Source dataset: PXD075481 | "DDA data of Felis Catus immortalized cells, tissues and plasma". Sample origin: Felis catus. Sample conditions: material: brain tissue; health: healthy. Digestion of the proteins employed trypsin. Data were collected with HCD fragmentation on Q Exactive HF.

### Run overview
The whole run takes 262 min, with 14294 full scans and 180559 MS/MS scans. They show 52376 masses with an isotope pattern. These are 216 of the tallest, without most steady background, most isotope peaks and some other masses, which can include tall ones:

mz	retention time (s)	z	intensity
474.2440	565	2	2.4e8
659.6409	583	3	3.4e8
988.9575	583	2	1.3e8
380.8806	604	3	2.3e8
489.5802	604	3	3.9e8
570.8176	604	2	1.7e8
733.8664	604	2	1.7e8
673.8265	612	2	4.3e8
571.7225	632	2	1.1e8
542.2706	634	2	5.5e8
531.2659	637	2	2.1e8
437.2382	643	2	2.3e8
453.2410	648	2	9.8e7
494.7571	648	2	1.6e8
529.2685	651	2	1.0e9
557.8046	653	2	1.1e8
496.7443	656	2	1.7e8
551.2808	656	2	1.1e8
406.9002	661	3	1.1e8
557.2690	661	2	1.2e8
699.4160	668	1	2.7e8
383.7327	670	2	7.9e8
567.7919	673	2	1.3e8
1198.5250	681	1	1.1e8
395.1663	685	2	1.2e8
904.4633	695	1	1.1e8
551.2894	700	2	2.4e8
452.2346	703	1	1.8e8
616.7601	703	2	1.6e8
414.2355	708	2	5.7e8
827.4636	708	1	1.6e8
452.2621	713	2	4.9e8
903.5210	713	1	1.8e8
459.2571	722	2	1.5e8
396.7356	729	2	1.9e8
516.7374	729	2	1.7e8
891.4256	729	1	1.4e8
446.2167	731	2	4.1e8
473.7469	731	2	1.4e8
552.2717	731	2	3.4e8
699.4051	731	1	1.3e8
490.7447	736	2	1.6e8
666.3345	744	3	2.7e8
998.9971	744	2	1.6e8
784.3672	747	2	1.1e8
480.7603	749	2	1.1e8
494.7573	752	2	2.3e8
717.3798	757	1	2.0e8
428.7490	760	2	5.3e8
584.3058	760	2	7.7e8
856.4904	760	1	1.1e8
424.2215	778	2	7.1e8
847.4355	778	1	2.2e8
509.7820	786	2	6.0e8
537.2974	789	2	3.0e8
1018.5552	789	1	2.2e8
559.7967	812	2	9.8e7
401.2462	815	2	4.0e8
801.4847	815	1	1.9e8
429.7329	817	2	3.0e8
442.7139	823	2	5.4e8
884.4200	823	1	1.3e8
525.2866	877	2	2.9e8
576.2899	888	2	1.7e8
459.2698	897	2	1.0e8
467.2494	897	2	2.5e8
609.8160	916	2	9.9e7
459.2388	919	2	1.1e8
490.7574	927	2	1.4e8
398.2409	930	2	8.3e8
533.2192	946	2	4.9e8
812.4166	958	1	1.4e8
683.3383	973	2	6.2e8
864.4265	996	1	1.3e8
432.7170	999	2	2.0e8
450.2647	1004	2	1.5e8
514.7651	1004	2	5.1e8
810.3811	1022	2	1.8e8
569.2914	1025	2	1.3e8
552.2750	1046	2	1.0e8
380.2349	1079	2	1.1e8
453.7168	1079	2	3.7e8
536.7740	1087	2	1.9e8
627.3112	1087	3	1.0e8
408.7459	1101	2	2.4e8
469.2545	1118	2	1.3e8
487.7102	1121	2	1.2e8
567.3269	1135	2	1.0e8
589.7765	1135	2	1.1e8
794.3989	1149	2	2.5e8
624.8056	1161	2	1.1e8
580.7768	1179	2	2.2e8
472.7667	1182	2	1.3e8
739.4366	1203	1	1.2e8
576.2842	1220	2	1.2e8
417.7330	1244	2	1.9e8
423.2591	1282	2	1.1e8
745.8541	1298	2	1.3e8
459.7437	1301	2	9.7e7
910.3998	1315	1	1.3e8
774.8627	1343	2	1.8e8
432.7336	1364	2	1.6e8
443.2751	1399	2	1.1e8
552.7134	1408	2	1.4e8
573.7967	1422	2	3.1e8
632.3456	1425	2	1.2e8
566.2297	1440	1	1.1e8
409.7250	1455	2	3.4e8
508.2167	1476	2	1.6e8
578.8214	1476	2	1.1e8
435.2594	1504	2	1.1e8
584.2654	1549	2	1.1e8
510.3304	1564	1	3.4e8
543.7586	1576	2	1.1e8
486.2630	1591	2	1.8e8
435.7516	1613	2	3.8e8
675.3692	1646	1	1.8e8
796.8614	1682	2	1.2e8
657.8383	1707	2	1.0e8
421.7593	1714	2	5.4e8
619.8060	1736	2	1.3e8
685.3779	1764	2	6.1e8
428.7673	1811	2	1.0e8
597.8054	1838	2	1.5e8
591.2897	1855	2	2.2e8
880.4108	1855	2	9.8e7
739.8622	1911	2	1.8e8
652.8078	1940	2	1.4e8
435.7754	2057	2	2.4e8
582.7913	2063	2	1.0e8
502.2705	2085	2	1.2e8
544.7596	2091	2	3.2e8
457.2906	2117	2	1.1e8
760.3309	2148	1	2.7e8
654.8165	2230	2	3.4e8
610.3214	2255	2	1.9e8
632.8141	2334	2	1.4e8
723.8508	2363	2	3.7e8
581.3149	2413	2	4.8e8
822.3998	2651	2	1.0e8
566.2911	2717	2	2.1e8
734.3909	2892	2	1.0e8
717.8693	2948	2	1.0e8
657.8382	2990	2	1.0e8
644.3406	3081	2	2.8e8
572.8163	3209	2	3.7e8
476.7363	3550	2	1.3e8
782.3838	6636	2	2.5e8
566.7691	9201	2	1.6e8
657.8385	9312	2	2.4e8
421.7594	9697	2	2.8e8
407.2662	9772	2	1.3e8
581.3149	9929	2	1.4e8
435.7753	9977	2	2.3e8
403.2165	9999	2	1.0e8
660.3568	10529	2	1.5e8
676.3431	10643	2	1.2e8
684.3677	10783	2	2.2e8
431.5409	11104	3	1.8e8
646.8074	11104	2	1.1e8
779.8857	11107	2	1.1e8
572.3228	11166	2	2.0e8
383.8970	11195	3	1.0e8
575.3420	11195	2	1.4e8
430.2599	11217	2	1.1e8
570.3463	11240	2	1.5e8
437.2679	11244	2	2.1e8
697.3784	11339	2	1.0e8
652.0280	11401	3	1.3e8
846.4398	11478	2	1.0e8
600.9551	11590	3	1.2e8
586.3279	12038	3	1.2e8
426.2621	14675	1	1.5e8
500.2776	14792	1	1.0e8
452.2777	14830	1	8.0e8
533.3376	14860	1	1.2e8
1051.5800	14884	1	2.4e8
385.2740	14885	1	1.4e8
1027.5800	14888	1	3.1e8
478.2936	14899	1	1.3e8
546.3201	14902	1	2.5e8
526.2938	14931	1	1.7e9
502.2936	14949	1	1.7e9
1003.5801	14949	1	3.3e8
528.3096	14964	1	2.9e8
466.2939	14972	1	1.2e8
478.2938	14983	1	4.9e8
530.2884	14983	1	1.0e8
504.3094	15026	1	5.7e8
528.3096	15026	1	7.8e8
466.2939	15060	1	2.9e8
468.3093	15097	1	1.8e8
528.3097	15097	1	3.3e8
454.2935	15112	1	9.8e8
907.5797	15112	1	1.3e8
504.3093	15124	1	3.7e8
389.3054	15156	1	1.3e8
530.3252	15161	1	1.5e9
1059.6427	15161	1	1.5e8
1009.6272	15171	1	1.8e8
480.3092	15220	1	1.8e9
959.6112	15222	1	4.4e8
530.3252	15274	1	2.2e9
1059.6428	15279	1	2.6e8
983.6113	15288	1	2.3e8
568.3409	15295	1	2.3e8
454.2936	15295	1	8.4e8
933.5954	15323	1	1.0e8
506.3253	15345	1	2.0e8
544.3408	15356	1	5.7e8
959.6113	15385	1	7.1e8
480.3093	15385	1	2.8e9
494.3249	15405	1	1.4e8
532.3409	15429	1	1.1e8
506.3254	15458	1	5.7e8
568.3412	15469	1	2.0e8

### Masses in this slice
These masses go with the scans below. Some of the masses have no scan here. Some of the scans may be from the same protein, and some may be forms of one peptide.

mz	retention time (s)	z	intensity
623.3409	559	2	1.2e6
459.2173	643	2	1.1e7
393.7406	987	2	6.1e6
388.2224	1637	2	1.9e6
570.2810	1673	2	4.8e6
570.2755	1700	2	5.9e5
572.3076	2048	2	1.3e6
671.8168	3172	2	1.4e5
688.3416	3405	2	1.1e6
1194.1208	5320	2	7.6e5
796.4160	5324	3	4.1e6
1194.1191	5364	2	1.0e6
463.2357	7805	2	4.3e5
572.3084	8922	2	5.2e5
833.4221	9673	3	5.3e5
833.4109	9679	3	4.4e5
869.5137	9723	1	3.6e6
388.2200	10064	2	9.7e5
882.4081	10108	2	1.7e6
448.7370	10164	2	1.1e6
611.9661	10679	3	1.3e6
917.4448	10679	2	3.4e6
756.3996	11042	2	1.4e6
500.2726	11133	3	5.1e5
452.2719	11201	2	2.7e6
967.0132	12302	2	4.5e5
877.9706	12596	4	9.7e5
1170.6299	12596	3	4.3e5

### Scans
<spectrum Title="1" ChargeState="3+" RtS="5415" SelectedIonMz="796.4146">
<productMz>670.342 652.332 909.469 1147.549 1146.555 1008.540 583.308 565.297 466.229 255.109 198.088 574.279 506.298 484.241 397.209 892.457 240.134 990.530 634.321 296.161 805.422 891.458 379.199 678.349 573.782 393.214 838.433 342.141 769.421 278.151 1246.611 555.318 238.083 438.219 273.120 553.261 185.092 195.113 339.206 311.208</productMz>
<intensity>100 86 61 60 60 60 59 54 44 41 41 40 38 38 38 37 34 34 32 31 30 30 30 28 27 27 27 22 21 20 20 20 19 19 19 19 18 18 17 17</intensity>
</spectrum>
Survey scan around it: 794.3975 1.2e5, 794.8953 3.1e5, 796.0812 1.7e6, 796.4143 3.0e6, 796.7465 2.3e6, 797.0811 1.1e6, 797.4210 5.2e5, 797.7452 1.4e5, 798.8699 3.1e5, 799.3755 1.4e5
Peptide candidates:
  SPPTTSVPAAVPPPTLGNQSGQSVP picked at isotope +1 (moderate, 70%)
  SPPTTSVPAAVPPPTLGN[+0.9840]QSGQSVP (very weak, 15%)
The 1 Da shift has two readings: isotope or deamidation.
Protein: Calcium-transporting ATPase (ATP2B4, A0ABI7YTN8)
Peak identities, taking the likeliest candidate: 574.279 [y6]; 185.092 [b2]; 484.241 [b5]; 670.342 [b7]; 838.433 [b9]; 909.469 [b10]; 1008.540 [b11]; 466.229 [b5-H2O]; 553.261 [b6-H2O]; 652.332 [b7-H2O]; 891.458 [b10-H2O]; 990.530 [b11-H2O]; 240.134 [internal PAA]; 255.109 [internal QSG-H2O]; 273.120 [internal QSG]; 278.151 [internal PPT-H2O]; 296.161 [internal PPT]; 339.206 [internal VPAA]; 393.214 [internal PPPT]; 397.209 [internal PPTT]; 506.298 [internal PPPTL]; 583.308 [internal PPTTSV]; 892.457 [b10-H2O M+1]

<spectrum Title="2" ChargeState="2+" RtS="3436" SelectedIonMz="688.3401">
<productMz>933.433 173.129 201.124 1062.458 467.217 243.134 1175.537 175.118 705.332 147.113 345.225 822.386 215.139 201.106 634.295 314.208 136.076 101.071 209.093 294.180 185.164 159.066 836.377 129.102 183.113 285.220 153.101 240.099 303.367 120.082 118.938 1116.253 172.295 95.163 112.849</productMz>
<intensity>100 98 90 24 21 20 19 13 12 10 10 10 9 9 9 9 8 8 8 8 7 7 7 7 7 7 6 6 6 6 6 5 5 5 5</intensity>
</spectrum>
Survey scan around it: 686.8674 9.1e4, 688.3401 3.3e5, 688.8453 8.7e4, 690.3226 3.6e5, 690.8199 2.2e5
Peptide candidates:
  TVIEPMAC[+57.0215]EGLR (very strong, 99%)
Protein: Calcium-transporting ATPase (ATP2B4, A0ABI7YTN8)
Peak identities: 175.118 [y1]; 345.225 [y3]; 634.295 [y5]; 705.332 [y6]; 836.377 [y7]; 933.433 [y8]; 467.217 [y8(2+)]; 1062.458 [y9]; 1175.537 [y10]; 201.124 [b2]; 314.208 [b3]; 183.113 [b2-H2O]; 173.129 [a2]; 215.139 [internal IE-CO]; 243.134 [internal IE]

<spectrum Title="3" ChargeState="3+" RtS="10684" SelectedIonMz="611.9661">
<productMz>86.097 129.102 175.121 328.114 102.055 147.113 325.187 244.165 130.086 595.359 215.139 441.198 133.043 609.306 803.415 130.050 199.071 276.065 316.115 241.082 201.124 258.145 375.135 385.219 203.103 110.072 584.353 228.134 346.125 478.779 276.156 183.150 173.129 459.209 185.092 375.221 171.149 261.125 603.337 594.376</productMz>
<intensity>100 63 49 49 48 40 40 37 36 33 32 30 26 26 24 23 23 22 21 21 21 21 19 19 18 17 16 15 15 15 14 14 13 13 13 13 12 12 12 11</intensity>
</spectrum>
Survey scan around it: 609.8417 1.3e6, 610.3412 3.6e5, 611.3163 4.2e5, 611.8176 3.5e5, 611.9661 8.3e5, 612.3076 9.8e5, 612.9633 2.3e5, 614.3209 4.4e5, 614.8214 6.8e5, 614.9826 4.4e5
Peptide candidates:
  [+42.0106]-SESLVVC[+57.0215]DVAEDLVEK (very strong, 99%)
Protein: Glia maturation factor (GMFB, A0ABI7WLN9)
Peak identities: 147.113 [y1]; 276.156 [y2]; 375.221 [y3]; 603.337 [y5]; 803.415 [y7]; 130.050 [b1]; 346.125 [b3]; 459.209 [b4]; 129.102 [y1-H2O]; 130.086 [y1-NH3]; 258.145 [y2-H2O]; 241.082 [b2-H2O]; 328.114 [b3-H2O]; 441.198 [b4-H2O]; 102.055 [a1]; 173.129 [internal SL-CO]; 201.124 [internal SL]; 276.065 [internal C[+57.0215]D]; 316.115 [internal AED]; 375.135 [internal VC[+57.0215]D]; 86.097 [imm L/I]; 133.043 [imm C(cam)]

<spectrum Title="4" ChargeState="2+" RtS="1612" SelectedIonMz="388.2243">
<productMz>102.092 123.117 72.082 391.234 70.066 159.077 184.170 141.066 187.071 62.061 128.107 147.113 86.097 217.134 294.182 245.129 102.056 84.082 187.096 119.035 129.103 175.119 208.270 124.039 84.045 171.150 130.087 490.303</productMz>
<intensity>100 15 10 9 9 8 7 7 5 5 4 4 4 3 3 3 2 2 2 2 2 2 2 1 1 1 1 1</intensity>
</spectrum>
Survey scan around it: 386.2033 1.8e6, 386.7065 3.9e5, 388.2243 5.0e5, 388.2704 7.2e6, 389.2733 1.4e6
Peptide candidates:
  GEVVPFK (very strong, 99%)
Protein: Calcium-transporting ATPase (ATP2B4, A0ABI7YTN8)
Peak identities: 147.113 [y1]; 294.182 [y2]; 391.234 [y3]; 490.303 [y4]; 187.071 [b2]; 129.103 [y1-H2O]; 130.087 [y1-NH3]; 159.077 [a2]; 70.066 [imm P]; 72.082 [imm V]; 84.045 [imm E-H2O]; 84.082 [imm K-NH3]; 102.056 [imm E]

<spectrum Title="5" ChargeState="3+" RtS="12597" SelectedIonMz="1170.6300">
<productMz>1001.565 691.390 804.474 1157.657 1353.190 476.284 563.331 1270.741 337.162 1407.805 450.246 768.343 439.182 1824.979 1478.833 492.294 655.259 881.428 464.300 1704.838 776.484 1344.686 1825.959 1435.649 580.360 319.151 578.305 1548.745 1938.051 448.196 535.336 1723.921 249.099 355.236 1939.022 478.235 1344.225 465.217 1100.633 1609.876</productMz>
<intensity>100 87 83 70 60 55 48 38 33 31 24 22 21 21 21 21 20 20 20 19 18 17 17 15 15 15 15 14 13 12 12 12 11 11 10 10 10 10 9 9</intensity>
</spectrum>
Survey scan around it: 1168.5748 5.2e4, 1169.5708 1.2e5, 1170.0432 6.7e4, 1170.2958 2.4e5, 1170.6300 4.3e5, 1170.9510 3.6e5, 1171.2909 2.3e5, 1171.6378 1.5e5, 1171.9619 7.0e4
Peptide candidates:
  LIQHAQIPPEDSEIITNMAHLGVPIVTDSTLR picked at isotope +1 (strong, 90%)
Protein: Syntaxin binding protein 1 (STXBP1, A0ABI8ALC4)
Peak identities: 476.284 [y4]; 1001.565 [y9]; 1100.633 [y10]; 1157.657 [y11]; 1270.741 [y12]; 1407.805 [y13]; 1478.833 [y14]; 1609.876 [y15]; 1723.921 [y16]; 1824.979 [y17]; 1938.051 [y18]; 1353.190 [y25(2+)]; 355.236 [b3]; 492.294 [b4]; 563.331 [b5]; 691.390 [b6]; 804.474 [b7]; 1344.686 [y25-NH3(2+)]; 464.300 [a4]; 535.336 [a5]; 776.484 [a7]; 337.162 [internal QHA]; 439.182 [internal PPED]; 450.246 [internal IQHA]; 655.259 [internal PPEDSE]

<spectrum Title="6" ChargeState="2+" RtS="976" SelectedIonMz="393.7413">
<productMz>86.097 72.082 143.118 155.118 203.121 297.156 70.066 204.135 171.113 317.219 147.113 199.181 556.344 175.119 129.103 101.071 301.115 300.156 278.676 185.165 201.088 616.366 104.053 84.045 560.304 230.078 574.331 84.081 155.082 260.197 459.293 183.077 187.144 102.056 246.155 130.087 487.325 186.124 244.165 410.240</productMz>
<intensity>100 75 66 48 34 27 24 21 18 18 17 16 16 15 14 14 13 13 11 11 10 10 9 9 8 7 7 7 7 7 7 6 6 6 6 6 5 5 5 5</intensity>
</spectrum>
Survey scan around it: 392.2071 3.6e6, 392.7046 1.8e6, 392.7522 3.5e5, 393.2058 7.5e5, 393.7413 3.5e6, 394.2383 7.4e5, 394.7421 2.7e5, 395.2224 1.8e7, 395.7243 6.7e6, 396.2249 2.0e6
Peptide candidates:
  AVEAVLGK (very strong, 99%)
Protein: Lethal giant larvae homologue 2 domain-containing protein (LLGL1, A0ABI8AGG3)
Peak identities: 147.113 [y1]; 204.135 [y2]; 317.219 [y3]; 487.325 [y5]; 244.165 [y5(2+)]; 616.366 [y6]; 171.113 [b2]; 300.156 [b3]; 129.103 [y1-H2O]; 130.087 [y1-NH3]; 186.124 [y2-H2O]; 143.118 [a2]; 183.077 [internal EA-H2O]; 201.088 [internal EA]; 72.082 [imm V]; 84.045 [imm E-H2O]; 84.081 [imm K-NH3]; 86.097 [imm L/I]; 102.056 [imm E]

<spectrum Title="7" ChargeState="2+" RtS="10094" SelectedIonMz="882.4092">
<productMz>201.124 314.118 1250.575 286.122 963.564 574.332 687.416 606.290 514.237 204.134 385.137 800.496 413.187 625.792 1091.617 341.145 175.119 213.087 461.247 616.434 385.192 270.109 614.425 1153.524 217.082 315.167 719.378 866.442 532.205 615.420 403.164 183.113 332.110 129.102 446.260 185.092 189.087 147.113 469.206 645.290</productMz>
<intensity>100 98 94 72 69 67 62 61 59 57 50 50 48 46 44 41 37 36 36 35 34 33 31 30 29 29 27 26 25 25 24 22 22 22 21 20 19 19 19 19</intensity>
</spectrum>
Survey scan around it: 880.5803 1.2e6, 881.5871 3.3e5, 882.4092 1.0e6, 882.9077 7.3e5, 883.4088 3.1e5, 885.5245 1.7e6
Peptide candidates:
  C[+39.9949]GIVTPGDDFLC[+57.0215]LEGK (moderate, 70%)
Protein: Calcium-transporting ATPase (ATP2B4, A0ABI7YTN8), if the peptide is right
Peak identities: 147.113 [y1]; 204.134 [y2]; 446.260 [y4]; 606.290 [y5]; 719.378 [y6]; 866.442 [y7]; 1153.524 [y10]; 1250.575 [y11]; 625.792 [y11(2+)]; 314.118 [b3]; 413.187 [b4]; 514.237 [b5]; 129.102 [y1-H2O]; 315.167 [y3-H2O]; 286.122 [a3]; 385.192 [a4]; 183.113 [internal VT-H2O]; 201.124 [internal VT]; 270.109 [internal PGD]; 385.137 [internal PGDD]; 403.164 [internal C[+57.0215]LE]; 532.205 [internal PGDDF]; 645.290 [internal PGDDFL]

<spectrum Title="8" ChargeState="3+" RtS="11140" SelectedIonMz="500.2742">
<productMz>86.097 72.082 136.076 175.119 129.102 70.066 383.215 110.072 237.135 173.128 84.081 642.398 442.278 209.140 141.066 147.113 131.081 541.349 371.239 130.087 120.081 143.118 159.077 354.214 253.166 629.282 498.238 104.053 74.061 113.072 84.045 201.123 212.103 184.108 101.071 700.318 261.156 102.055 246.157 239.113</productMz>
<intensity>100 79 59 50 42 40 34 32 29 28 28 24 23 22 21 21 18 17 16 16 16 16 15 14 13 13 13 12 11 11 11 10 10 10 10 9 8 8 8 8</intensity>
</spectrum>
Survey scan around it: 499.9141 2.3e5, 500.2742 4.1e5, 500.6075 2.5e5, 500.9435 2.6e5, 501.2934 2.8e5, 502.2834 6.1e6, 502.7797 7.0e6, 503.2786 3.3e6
Peptide candidates:
  HVPSSSYVTVAPVR (strong, 90%)
Protein: Calcium-transporting ATPase (ATP2B4, A0ABI7YTN8)
Peak identities: 175.119 [y1]; 371.239 [y3]; 442.278 [y4]; 541.349 [y5]; 642.398 [y6]; 237.135 [b2]; 354.214 [y3-NH3]; 209.140 [a2]; 173.128 [internal VT-CO]; 201.123 [internal VT]; 70.066 [imm P]; 72.082 [imm V]; 74.061 [imm T]; 110.072 [imm H]; 136.076 [imm Y]

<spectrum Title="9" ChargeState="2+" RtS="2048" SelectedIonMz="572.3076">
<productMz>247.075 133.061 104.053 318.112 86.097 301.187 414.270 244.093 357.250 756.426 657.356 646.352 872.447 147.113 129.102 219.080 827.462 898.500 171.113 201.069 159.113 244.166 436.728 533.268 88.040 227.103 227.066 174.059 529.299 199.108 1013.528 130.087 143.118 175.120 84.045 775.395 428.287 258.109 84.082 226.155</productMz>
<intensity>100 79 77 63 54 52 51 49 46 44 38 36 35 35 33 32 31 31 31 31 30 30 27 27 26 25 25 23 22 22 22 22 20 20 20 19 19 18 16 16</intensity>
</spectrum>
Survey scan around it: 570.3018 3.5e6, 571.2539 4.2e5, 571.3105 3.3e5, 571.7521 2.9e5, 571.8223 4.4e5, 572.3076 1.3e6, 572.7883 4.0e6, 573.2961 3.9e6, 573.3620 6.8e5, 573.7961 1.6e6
Peptide candidates:
  LGTPELSAAER (very strong, 99%)
Protein: Acetyl-CoA carboxylase 1 (ACACA, A0ABI8ACI9)
Peak identities: 175.120 [y1]; 533.268 [y5]; 646.352 [y6]; 775.395 [y7]; 872.447 [y8]; 436.728 [y8(2+)]; 171.113 [b2]; 143.118 [a2]; 244.166 [a3]; 84.045 [imm E-H2O]; 86.097 [imm L/I]
Probable second peptide in the scan: MDAAVQDLGPK (2+, m/z 572.79): 147.113 [y1]; 247.075 [b2]; 301.187 [y3]; 318.112 [b3]; 414.270 [y4]; 529.299 [y5]; 657.356 [y6]; 756.426 [y7]; 827.462 [y8]; 898.500 [y9]; 1013.528 [y10]

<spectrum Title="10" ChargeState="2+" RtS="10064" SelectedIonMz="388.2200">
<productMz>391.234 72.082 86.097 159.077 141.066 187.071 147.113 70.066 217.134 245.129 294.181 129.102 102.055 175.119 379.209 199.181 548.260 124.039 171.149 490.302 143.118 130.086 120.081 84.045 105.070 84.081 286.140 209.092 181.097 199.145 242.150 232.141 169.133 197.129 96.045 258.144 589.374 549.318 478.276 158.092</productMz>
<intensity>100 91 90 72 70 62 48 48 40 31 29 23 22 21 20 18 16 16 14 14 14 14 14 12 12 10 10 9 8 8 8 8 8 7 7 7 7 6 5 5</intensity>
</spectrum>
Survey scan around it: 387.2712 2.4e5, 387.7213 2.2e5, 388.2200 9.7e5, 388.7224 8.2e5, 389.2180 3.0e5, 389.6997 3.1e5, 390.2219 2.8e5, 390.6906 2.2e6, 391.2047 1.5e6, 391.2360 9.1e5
Same precursor as scan 4, but 141 min later. Shared peaks include that scan's b2, y1, y2, y3 and y4.
Peptide candidates:
  GEVVPFK (very strong, 98%)
Protein: Calcium-transporting ATPase (ATP2B4, A0ABI7YTN8)
Peak identities: 147.113 [y1]; 294.181 [y2]; 391.234 [y3]; 490.302 [y4]; 589.374 [y5]; 187.071 [b2]; 286.140 [b3]; 129.102 [y1-H2O]; 130.086 [y1-NH3]; 159.077 [a2]; 258.144 [a3]; 169.133 [internal VP-CO]; 171.149 [internal VV-CO]; 197.129 [internal VP]; 199.145 [internal VV]; 217.134 [internal PF-CO]; 245.129 [internal PF]; 70.066 [imm P]; 72.082 [imm V]; 84.045 [imm E-H2O]; 84.081 [imm K-NH3]; 102.055 [imm E]; 120.081 [imm F]

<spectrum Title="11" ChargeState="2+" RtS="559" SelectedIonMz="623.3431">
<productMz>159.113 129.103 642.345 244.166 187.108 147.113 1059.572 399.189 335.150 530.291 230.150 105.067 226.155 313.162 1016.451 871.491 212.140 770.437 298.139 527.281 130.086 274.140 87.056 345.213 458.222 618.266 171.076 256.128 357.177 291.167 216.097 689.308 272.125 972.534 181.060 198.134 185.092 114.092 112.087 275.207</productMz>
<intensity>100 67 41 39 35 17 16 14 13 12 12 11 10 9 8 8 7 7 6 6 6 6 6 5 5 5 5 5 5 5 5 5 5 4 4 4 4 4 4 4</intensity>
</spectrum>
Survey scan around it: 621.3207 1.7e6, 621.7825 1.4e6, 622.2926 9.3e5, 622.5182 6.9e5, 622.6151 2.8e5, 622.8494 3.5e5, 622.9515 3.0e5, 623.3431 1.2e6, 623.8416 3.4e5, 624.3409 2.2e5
Peptide candidates:
  SVSTTKPAETPK (very strong, 99%)
Protein: Myosin light chain kinase, smooth muscle (MYLK, A0ABI7XV90)
Peak identities: 147.113 [y1]; 244.166 [y2]; 345.213 [y3]; 642.345 [y6]; 770.437 [y7]; 871.491 [y8]; 972.534 [y9]; 1059.572 [y10]; 530.291 [y10(2+)]; 187.108 [b2]; 274.140 [b3]; 129.103 [y1-H2O]; 130.086 [y1-NH3]; 226.155 [y2-H2O]; 527.281 [y5-H2O]; 313.162 [y6-NH3(2+)]; 256.128 [b3-H2O]; 357.177 [b4-H2O]; 458.222 [b5-H2O]; 159.113 [a2]; 212.140 [internal TK-H2O]; 230.150 [internal TK]; 298.139 [internal PAE]; 399.189 [internal PAET]

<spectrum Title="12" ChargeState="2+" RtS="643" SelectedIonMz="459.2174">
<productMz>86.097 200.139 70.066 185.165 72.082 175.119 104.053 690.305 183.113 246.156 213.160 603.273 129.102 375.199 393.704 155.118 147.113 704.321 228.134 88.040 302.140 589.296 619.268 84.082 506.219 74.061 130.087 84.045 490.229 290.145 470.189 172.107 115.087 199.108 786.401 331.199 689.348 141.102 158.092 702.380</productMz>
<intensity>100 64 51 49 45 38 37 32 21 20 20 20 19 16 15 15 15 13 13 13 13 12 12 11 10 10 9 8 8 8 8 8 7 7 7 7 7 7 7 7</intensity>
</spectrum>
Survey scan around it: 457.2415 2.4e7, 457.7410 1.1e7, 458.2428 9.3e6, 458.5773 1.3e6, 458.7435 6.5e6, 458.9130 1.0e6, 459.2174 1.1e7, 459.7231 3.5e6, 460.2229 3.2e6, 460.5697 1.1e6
Peptide candidates:
  NLAEDEAR (very strong, 99%)
Protein: Lethal giant larvae homologue 2 domain-containing protein (LLGL1, A0ABI8AGG3)
Peak identities: 175.119 [y1]; 246.156 [y2]; 375.199 [y3]; 490.229 [y4]; 619.268 [y5]; 690.305 [y6]; 228.134 [b2]; 158.092 [y1-NH3]; 200.139 [a2]; 84.045 [imm E-H2O]; 86.097 [imm L/I]; 88.040 [imm D]

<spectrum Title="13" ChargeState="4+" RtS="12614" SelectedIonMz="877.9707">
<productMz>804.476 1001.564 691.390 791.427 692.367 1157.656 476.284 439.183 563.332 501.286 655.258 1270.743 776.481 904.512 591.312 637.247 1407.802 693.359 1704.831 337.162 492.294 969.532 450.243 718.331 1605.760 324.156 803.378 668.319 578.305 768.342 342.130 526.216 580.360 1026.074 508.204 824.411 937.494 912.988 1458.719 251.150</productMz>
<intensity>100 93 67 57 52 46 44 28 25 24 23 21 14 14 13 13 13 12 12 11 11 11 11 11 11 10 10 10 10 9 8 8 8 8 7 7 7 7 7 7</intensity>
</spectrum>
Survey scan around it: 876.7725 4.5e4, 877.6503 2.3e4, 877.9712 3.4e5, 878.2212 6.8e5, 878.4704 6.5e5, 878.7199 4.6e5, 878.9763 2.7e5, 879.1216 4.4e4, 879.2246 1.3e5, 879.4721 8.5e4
Peptide candidates:
  LIQHAQIPPEDSEIITNMAHLGVPIVTDSTLR (very strong, 99%)
Protein: Syntaxin binding protein 1 (STXBP1, A0ABI8ALC4)
Peak identities: 476.284 [y4]; 591.312 [y5]; 791.427 [y7]; 904.512 [y8]; 1001.564 [y9]; 501.286 [y9(2+)]; 1157.656 [y11]; 1270.743 [y12]; 1407.802 [y13]; 912.988 [y17(2+)]; 969.532 [y18(2+)]; 1026.074 [y19(2+)]; 492.294 [b4]; 563.332 [b5]; 691.390 [b6]; 804.476 [b7]; 1458.719 [b13]; 776.481 [a7]; 251.150 [internal HL]; 324.156 [internal PPE]; 337.162 [internal QHA]; 342.130 [internal PED]; 439.183 [internal PPED]; 526.216 [internal PPEDS]; 655.258 [internal PPEDSE]

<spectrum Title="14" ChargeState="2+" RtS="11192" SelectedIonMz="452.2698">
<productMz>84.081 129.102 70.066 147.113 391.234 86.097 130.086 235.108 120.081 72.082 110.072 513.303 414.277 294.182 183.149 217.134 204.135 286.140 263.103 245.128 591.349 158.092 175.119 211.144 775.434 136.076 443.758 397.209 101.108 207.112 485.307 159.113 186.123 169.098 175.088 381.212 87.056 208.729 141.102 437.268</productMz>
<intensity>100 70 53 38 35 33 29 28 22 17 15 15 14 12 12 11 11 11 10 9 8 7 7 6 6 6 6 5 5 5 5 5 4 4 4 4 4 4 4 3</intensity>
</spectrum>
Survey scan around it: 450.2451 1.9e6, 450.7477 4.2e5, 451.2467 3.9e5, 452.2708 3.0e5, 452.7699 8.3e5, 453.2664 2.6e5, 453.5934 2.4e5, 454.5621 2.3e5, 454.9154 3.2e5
Relative to scan 4, this peptide measures about 128.09 Da heavier. Shared peaks include that scan's y1, y2 and y3.
Peptide candidates:
  KGEVVPFK (very strong, 99%)
Protein: Calcium-transporting ATPase (ATP2B4, A0ABI7YTN8)
Peak identities: 147.113 [y1]; 294.182 [y2]; 391.234 [y3]; 775.434 [y7]; 186.123 [b2]; 513.303 [b5]; 129.102 [y1-H2O]; 130.086 [y1-NH3]; 169.098 [b2-NH3]; 397.209 [b4-NH3]; 101.108 [a1]; 485.307 [a5]; 443.758 [parent-NH3(2+)]; 286.140 [internal GEV]; 70.066 [imm P]; 72.082 [imm V]; 84.081 [imm K-NH3]; 120.081 [imm F]

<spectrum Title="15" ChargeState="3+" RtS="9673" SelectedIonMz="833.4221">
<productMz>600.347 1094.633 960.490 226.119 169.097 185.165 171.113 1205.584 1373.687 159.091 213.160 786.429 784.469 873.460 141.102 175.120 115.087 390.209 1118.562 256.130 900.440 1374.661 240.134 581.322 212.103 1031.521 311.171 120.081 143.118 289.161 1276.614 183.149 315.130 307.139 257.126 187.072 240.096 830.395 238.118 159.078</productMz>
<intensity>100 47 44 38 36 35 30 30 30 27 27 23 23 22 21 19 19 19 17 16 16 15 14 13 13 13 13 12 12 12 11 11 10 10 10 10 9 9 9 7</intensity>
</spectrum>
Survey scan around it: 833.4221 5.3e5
Peptide candidates:
  IVSAGEQQSPQPASSASSWPITGGR (very strong, 99%)
Protein: Lethal giant larvae homologue 2 domain-containing protein (LLGL1, A0ABI8AGG3)
Peak identities: 175.120 [y1]; 289.161 [y3]; 390.209 [y4]; 600.347 [y6]; 786.429 [y7]; 873.460 [y8]; 960.490 [y9]; 1031.521 [y10]; 1118.562 [y11]; 1205.584 [y12]; 1276.614 [y13]; 1373.687 [y14]; 213.160 [b2]; 900.440 [b9]; 185.165 [a2]; 141.102 [internal PA-CO]; 159.078 [internal SA]; 169.097 [internal PA]; 187.072 [internal GE]; 226.119 [internal PQ]; 238.118 [internal PAS-H2O]; 256.130 [internal PAS]; 257.126 [internal QQ]; 315.130 [internal GEQ]; 159.091 [imm W]

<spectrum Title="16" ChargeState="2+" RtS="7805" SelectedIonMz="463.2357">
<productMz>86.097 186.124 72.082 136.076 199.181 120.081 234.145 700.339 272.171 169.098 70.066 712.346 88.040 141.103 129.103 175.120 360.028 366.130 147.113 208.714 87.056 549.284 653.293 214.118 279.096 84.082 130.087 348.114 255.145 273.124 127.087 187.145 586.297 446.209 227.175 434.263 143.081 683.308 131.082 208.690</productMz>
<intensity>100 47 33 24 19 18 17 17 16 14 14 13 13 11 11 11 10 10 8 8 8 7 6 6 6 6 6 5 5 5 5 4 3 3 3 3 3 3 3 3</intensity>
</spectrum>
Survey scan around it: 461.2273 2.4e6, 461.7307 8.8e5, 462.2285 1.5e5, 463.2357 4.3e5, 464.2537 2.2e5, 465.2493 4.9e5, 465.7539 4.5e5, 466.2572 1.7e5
Peptide candidates:
  NVYDSISK (very strong, 99%)
Protein: Calcium-transporting ATPase (ATP2B4, A0ABI7YTN8)
Peak identities: 147.113 [y1]; 234.145 [y2]; 434.263 [y4]; 549.284 [y5]; 712.346 [y6]; 214.118 [b2]; 129.103 [y1-H2O]; 130.087 [y1-NH3]; 87.056 [a1]; 186.124 [a2]; 279.096 [internal YD]; 366.130 [internal YDS]; 72.082 [imm V]; 84.082 [imm K-NH3]; 86.097 [imm L/I]; 88.040 [imm D]; 136.076 [imm Y]

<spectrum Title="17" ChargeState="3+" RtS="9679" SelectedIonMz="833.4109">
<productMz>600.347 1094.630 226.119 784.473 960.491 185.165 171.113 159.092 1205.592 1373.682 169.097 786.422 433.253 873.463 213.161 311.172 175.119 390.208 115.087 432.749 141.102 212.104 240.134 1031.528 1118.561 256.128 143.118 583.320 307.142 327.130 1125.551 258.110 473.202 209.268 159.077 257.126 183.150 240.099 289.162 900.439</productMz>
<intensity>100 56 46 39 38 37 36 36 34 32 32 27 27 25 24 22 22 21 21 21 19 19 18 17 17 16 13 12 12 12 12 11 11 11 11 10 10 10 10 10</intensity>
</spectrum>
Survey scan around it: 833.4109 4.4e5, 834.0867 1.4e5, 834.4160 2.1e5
Same precursor as scan 15 and at about the same time. The peaks in common include that scan's y6, y7, y8, y9, y10, y11, y12 and y14.
Peptide candidates:
  IVSAGEQQSPQPASSASSWPITGGR (very strong, 99%)
Protein: Lethal giant larvae homologue 2 domain-containing protein (LLGL1, A0ABI8AGG3)
Peak identities: 175.119 [y1]; 289.162 [y3]; 390.208 [y4]; 600.347 [y6]; 786.422 [y7]; 873.463 [y8]; 960.491 [y9]; 1031.528 [y10]; 1118.561 [y11]; 1205.592 [y12]; 1373.682 [y14]; 213.161 [b2]; 900.439 [b9]; 1125.551 [b11]; 583.320 [y6-NH3]; 185.165 [a2]; 141.102 [internal PA-CO]; 159.077 [internal SA]; 169.097 [internal PA]; 226.119 [internal PQ]; 240.099 [internal EQ-H2O]; 256.128 [internal PAS]; 257.126 [internal QQ]; 258.110 [internal EQ]; 473.202 [internal EQQS]; 159.092 [imm W]

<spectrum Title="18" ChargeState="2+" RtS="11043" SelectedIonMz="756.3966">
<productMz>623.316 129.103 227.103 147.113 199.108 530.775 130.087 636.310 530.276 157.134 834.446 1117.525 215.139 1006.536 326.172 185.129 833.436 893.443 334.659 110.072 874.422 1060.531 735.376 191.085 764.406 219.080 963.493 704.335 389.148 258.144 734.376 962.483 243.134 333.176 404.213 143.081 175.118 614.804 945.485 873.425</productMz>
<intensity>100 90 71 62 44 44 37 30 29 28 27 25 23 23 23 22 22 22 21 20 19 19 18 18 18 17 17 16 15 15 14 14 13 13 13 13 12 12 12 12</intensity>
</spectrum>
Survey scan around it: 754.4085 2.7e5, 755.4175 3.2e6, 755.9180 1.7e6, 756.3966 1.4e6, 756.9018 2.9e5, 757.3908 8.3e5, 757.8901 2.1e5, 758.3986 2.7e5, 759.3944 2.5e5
Peptide candidates:
  SMSTVIEKPSGGYR (strong, 90%)
Protein: Calcium-transporting ATPase (ATP2B4, A0ABI7YTN8)
Peak identities: 175.118 [y1]; 636.310 [y6]; 764.406 [y7]; 893.443 [y8]; 1006.536 [y9]; 219.080 [b2]; 1060.531 [b10]; 530.775 [b10(2+)]; 389.148 [b4-H2O]; 191.085 [a2]

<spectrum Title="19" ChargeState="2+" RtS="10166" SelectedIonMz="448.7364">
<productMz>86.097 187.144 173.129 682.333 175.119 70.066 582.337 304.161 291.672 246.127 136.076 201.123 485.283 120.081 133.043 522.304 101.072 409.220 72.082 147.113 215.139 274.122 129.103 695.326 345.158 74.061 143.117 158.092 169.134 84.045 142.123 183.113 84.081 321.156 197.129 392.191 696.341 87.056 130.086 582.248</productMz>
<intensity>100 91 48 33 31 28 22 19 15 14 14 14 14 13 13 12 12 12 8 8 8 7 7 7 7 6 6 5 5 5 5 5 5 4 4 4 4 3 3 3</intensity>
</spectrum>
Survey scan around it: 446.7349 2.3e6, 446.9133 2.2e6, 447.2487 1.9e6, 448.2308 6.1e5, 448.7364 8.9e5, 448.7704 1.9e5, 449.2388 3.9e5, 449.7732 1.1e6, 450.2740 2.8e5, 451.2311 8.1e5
Peptide candidates:
  TIC[+57.0215]IAYR (very strong, 99%)
Protein: Calcium-transporting ATPase (ATP2B4, A0ABI7YTN8)
Peak identities: 175.119 [y1]; 409.220 [y3]; 522.304 [y4]; 682.333 [y5]; 215.139 [b2]; 158.092 [y1-NH3]; 321.156 [y2-NH3]; 392.191 [y3-NH3]; 197.129 [b2-H2O]; 74.061 [a1]; 187.144 [a2]; 246.127 [internal IC[+57.0215]-CO]; 274.122 [internal IC[+57.0215]]; 345.158 [internal C[+57.0215]IA]; 86.097 [imm L/I]; 133.043 [imm C(cam)]; 136.076 [imm Y]

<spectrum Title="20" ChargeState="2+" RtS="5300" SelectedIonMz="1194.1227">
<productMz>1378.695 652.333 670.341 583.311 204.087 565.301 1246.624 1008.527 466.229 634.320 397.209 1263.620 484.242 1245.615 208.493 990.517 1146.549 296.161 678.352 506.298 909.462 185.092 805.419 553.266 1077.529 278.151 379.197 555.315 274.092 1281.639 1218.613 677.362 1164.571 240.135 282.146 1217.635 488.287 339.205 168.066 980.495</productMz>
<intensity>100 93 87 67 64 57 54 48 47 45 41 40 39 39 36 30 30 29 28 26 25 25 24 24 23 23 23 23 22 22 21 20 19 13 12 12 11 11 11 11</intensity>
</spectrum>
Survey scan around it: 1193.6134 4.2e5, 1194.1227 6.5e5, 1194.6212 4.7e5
Peptide candidates:
  SPPTTSVPAAVPPPTLGNQSGQSVP picked at isotope +1 (strong, 85%)
Protein: Calcium-transporting ATPase (ATP2B4, A0ABI7YTN8)
Peak identities: 1281.639 [y13]; 1378.695 [y14]; 185.092 [b2]; 282.146 [b3]; 484.242 [b5]; 670.341 [b7]; 909.462 [b10]; 1008.527 [b11]; 1263.620 [y13-H2O]; 466.229 [b5-H2O]; 553.266 [b6-H2O]; 652.333 [b7-H2O]; 990.517 [b11-H2O]; 240.135 [internal PAA]; 278.151 [internal PPT-H2O]; 296.161 [internal PPT]; 339.205 [internal VPAA]; 397.209 [internal PPTT]; 506.298 [internal PPPTL]; 583.311 [internal PPTTSV]

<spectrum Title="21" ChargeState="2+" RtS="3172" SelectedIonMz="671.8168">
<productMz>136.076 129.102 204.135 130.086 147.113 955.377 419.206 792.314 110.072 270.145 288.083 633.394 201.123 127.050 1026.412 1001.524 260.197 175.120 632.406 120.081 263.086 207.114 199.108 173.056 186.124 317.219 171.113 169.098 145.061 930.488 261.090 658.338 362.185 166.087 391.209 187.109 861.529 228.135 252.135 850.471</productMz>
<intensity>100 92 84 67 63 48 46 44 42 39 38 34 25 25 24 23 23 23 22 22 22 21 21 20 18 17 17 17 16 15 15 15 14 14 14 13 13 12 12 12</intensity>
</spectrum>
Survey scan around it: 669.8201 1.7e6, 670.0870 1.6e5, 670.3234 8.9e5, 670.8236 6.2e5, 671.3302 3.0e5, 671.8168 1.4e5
Peptide candidates:
  [-17.0265]-QLGHEEDYALGK (strong, 90%)
Protein: G protein-coupled receptor kinase (GRK2, A0ABI7YKR1)
Peak identities: 147.113 [y1]; 204.135 [y2]; 317.219 [y3]; 419.206 [b4]; 792.314 [b7]; 955.377 [b8]; 1026.412 [b9]; 129.102 [y1-H2O]; 130.086 [y1-NH3]; 186.124 [y2-H2O]; 187.109 [y2-NH3]; 207.114 [b2-H2O]; 391.209 [a4]; 171.113 [internal LG]; 110.072 [imm H]; 136.076 [imm Y]

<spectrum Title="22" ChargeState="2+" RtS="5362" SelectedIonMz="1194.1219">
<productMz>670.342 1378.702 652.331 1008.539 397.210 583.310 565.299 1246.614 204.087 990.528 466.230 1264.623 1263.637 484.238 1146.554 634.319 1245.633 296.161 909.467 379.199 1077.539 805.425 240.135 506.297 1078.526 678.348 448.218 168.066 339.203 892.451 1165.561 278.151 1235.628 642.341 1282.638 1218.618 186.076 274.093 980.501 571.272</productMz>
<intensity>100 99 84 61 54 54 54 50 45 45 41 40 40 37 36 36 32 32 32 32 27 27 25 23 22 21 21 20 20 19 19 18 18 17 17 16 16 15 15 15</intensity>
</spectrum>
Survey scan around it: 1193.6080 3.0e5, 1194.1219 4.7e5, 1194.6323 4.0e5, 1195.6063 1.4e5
Peptide candidates:
  SPPTTSVPAAVPPPTLGNQSGQSVP picked at isotope +1 (weak, 60%)
Protein: Calcium-transporting ATPase (ATP2B4, A0ABI7YTN8), if the peptide is right
Peak identities: 1378.702 [y14]; 484.238 [b5]; 571.272 [b6]; 670.342 [b7]; 909.467 [b10]; 1008.539 [b11]; 1263.637 [y13-H2O]; 1264.623 [y13-NH3]; 466.230 [b5-H2O]; 652.331 [b7-H2O]; 990.528 [b11-H2O]; 240.135 [internal PAA]; 278.151 [internal PPT-H2O]; 296.161 [internal PPT]; 339.203 [internal VPAA]; 397.210 [internal PPTT]; 506.297 [internal PPPTL]; 583.310 [internal PPTTSV]

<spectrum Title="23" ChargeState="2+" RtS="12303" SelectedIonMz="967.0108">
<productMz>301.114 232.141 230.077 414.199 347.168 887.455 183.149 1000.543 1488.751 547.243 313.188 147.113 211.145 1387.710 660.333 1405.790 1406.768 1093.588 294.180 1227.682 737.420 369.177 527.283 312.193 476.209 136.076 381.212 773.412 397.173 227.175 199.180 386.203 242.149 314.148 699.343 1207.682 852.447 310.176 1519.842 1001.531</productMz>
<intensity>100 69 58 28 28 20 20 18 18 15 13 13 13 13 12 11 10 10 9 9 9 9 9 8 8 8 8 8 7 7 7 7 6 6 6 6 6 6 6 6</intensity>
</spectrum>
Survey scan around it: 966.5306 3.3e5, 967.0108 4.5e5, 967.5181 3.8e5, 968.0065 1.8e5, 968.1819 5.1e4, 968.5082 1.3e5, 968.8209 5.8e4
Peptide candidates:
  DNALLAQ[+0.9840]LIQDKLDAYK (strong, 90%)
Protein: Syntaxin binding protein 1 (STXBP1, A0ABI8ALC4)
Peak identities: 147.113 [y1]; 310.176 [y2]; 381.212 [y3]; 737.420 [y6]; 852.447 [y7]; 1093.588 [y9]; 1519.842 [y13]; 230.077 [b2]; 301.114 [b3]; 414.199 [b4]; 527.283 [b5]; 397.173 [b4-NH3]; 386.203 [a4]; 199.180 [internal LL-CO]; 227.175 [internal LL]; 242.149 [internal IQ]; 136.076 [imm Y]

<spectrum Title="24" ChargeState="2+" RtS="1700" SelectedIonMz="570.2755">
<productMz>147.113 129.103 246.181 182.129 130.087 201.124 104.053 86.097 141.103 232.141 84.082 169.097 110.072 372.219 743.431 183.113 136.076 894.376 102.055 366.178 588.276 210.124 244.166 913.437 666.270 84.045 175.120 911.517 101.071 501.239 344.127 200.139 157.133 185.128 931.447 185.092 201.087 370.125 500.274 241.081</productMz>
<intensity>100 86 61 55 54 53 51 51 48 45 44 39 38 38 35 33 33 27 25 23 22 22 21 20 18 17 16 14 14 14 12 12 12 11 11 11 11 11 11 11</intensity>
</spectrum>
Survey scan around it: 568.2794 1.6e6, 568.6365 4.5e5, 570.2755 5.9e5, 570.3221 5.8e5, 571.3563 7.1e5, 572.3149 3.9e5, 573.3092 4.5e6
Peptide candidates:
  [-17.0265]-QTMGQHLDVK (strong, 90%)
Protein: Calcium-transporting ATPase (ATP2B4, A0ABI7YTN8)
Peak identities: 147.113 [y1]; 246.181 [y2]; 344.127 [b3]; 666.270 [b6]; 894.376 [b8]; 129.103 [y1-H2O]; 130.087 [y1-NH3]; 84.045 [a1]; 185.092 [a2]; 366.178 [internal HLD]; 84.082 [imm K-NH3]; 86.097 [imm L/I]; 101.071 [imm Q]; 104.053 [imm M]; 110.072 [imm H]

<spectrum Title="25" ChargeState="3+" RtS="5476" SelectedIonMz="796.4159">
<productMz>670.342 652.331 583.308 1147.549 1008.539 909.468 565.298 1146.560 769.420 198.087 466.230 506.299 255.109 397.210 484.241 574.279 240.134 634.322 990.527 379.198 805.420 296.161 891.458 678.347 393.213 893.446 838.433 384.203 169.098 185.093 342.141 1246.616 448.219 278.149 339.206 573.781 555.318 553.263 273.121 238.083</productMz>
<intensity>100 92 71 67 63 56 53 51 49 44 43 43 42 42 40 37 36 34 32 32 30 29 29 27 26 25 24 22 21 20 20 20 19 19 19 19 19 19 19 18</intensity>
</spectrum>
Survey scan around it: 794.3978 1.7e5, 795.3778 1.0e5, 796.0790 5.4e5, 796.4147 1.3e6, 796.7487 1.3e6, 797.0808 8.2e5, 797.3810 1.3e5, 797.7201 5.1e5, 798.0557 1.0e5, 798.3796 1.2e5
Peptide candidates:
  SPPTTSVPAAVPPPTLGNQSGQSVP picked at isotope +1 (moderate, 75%)
  SPPTTSVPAAVPPPTLGN[+0.9840]QSGQSVP (very weak, 10%)
The 1 Da shift has two readings: isotope or deamidation.
Protein: Calcium-transporting ATPase (ATP2B4, A0ABI7YTN8)
Peak identities, taking the likeliest candidate: 574.279 [y6]; 185.093 [b2]; 484.241 [b5]; 670.342 [b7]; 838.433 [b9]; 909.468 [b10]; 1008.539 [b11]; 466.230 [b5-H2O]; 553.263 [b6-H2O]; 652.331 [b7-H2O]; 891.458 [b10-H2O]; 990.527 [b11-H2O]; 240.134 [internal PAA]; 255.109 [internal QSG-H2O]; 273.121 [internal QSG]; 278.149 [internal PPT-H2O]; 296.161 [internal PPT]; 339.206 [internal VPAA]; 393.213 [internal PPPT]; 397.210 [internal PPTT]; 506.299 [internal PPPTL]; 583.308 [internal PPTTSV]

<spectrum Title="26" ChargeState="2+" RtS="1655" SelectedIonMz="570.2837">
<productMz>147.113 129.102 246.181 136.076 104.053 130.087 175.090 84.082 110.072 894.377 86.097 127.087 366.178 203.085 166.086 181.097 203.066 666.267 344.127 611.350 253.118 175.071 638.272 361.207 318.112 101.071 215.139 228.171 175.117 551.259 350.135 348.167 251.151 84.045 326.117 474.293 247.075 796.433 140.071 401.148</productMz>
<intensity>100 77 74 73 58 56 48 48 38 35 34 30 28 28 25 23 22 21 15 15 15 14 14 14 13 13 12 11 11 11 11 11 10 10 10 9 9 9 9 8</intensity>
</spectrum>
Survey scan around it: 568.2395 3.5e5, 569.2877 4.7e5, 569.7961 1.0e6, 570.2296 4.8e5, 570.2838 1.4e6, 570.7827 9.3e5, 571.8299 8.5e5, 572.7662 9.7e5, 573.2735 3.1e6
Same precursor as scan 24. Recurring here: scan 24's b3, b6, b8, y1 and y2.
Peptide candidates:
  [-17.0265]-QTMGQHLDVK (very strong, 99%)
Protein: Calcium-transporting ATPase (ATP2B4, A0ABI7YTN8)
Peak identities: 147.113 [y1]; 246.181 [y2]; 361.207 [y3]; 474.293 [y4]; 611.350 [y5]; 796.433 [y7]; 344.127 [b3]; 401.148 [b4]; 666.267 [b6]; 894.377 [b8]; 129.102 [y1-H2O]; 130.087 [y1-NH3]; 228.171 [y2-H2O]; 326.117 [b3-H2O]; 84.045 [a1]; 638.272 [a6]; 251.151 [internal HL]; 366.178 [internal HLD]; 84.082 [imm K-NH3]; 86.097 [imm L/I]; 101.071 [imm Q]; 104.053 [imm M]; 110.072 [imm H]

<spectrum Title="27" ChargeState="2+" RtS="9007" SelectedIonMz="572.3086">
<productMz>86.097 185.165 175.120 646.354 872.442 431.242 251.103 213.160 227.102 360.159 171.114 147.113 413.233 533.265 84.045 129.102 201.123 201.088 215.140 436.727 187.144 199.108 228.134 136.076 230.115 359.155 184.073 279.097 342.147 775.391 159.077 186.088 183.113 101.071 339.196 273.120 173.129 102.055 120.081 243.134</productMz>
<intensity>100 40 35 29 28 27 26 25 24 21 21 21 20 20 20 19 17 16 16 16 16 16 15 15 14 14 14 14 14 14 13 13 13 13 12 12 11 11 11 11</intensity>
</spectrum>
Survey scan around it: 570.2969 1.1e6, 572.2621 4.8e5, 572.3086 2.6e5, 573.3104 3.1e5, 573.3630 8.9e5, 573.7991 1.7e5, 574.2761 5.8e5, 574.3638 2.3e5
The same precursor as scan 9, but 116 min later. Recurring here: scan 9's b2, y1, y5, y6, y7, y8 and y8(2+).
Peptide candidates:
  LGTPELSAAER (very strong, 99%)
Protein: Acetyl-CoA carboxylase 1 (ACACA, A0ABI8ACI9)
Peak identities: 175.120 [y1]; 533.265 [y5]; 646.354 [y6]; 775.391 [y7]; 872.442 [y8]; 436.727 [y8(2+)]; 171.114 [b2]; 230.115 [internal SAA]; 359.155 [internal SAAE]; 84.045 [imm E-H2O]; 86.097 [imm L/I]; 102.055 [imm E]

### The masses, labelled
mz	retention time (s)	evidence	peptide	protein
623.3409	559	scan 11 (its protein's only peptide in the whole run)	SVSTTKPAETPK	MYLK (rests on one peptide)
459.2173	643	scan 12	NLAEDEAR	LLGL1
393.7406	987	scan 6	AVEAVLGK	LLGL1
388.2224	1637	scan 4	GEVVPFK	ATP2B4
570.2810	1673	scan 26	[-17.0265]-QTMGQHLDVK	ATP2B4
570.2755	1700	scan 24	[-17.0265]-QTMGQHLDVK	ATP2B4
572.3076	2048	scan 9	LGTPELSAAER	ACACA
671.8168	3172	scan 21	[-17.0265]-QLGHEEDYALGK	GRK2
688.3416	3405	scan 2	TVIEPMAC[+57.0215]EGLR	ATP2B4
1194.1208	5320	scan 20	SPPTTSVPAAVPPPTLGNQSGQSVP picked at isotope +1	ATP2B4
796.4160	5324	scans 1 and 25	SPPTTSVPAAVPPPTLGNQSGQSVP picked at isotope +1 (uncertain)	ATP2B4
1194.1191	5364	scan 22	SPPTTSVPAAVPPPTLGNQSGQSVP picked at isotope +1 (uncertain)	ATP2B4, if the peptide is right
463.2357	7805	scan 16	NVYDSISK	ATP2B4
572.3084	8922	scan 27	LGTPELSAAER	ACACA
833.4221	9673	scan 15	IVSAGEQQSPQPASSASSWPITGGR	LLGL1
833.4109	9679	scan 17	IVSAGEQQSPQPASSASSWPITGGR	LLGL1
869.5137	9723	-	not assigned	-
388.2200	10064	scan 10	GEVVPFK	ATP2B4
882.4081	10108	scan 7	C[+39.9949]GIVTPGDDFLC[+57.0215]LEGK (uncertain)	ATP2B4, if the peptide is right
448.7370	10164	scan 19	TIC[+57.0215]IAYR	ATP2B4
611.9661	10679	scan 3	[+42.0106]-SESLVVC[+57.0215]DVAEDLVEK	GMFB
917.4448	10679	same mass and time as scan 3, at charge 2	[+42.0106]-SESLVVC[+57.0215]DVAEDLVEK	GMFB
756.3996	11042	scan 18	SMSTVIEKPSGGYR	ATP2B4
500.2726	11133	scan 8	HVPSSSYVTVAPVR	ATP2B4
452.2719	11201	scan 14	KGEVVPFK	ATP2B4
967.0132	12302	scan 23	DNALLAQ[+0.9840]LIQDKLDAYK	STXBP1
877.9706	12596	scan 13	LIQHAQIPPEDSEIITNMAHLGVPIVTDSTLR	STXBP1
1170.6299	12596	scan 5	LIQHAQIPPEDSEIITNMAHLGVPIVTDSTLR picked at isotope +1	STXBP1

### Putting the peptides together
- Scans 1, 2, 4, 8, 10, 14, 16, 18, 19, 20, 24, 25 and 26: 9 peptides of Calcium-transporting ATPase (ATP2B4, A0ABI7YTN8). These scans cover residues 574-587, 608-615, 625-643, 835-842 and 1123-1171 of its 1171 residues. Scans 7 and 22 may belong here too.
- Scans 5, 13 and 23: 2 peptides of Syntaxin binding protein 1 (STXBP1, A0ABI8ALC4). These scans cover residues 197-213 and 426-457 of its 603 residues.
- Scans 6, 12, 15 and 17: 3 peptides of Lethal giant larvae homologue 2 domain-containing protein (LLGL1, A0ABI8AGG3). These scans cover residues 506-530, 867-874 and 1144-1151 of its 1158 residues.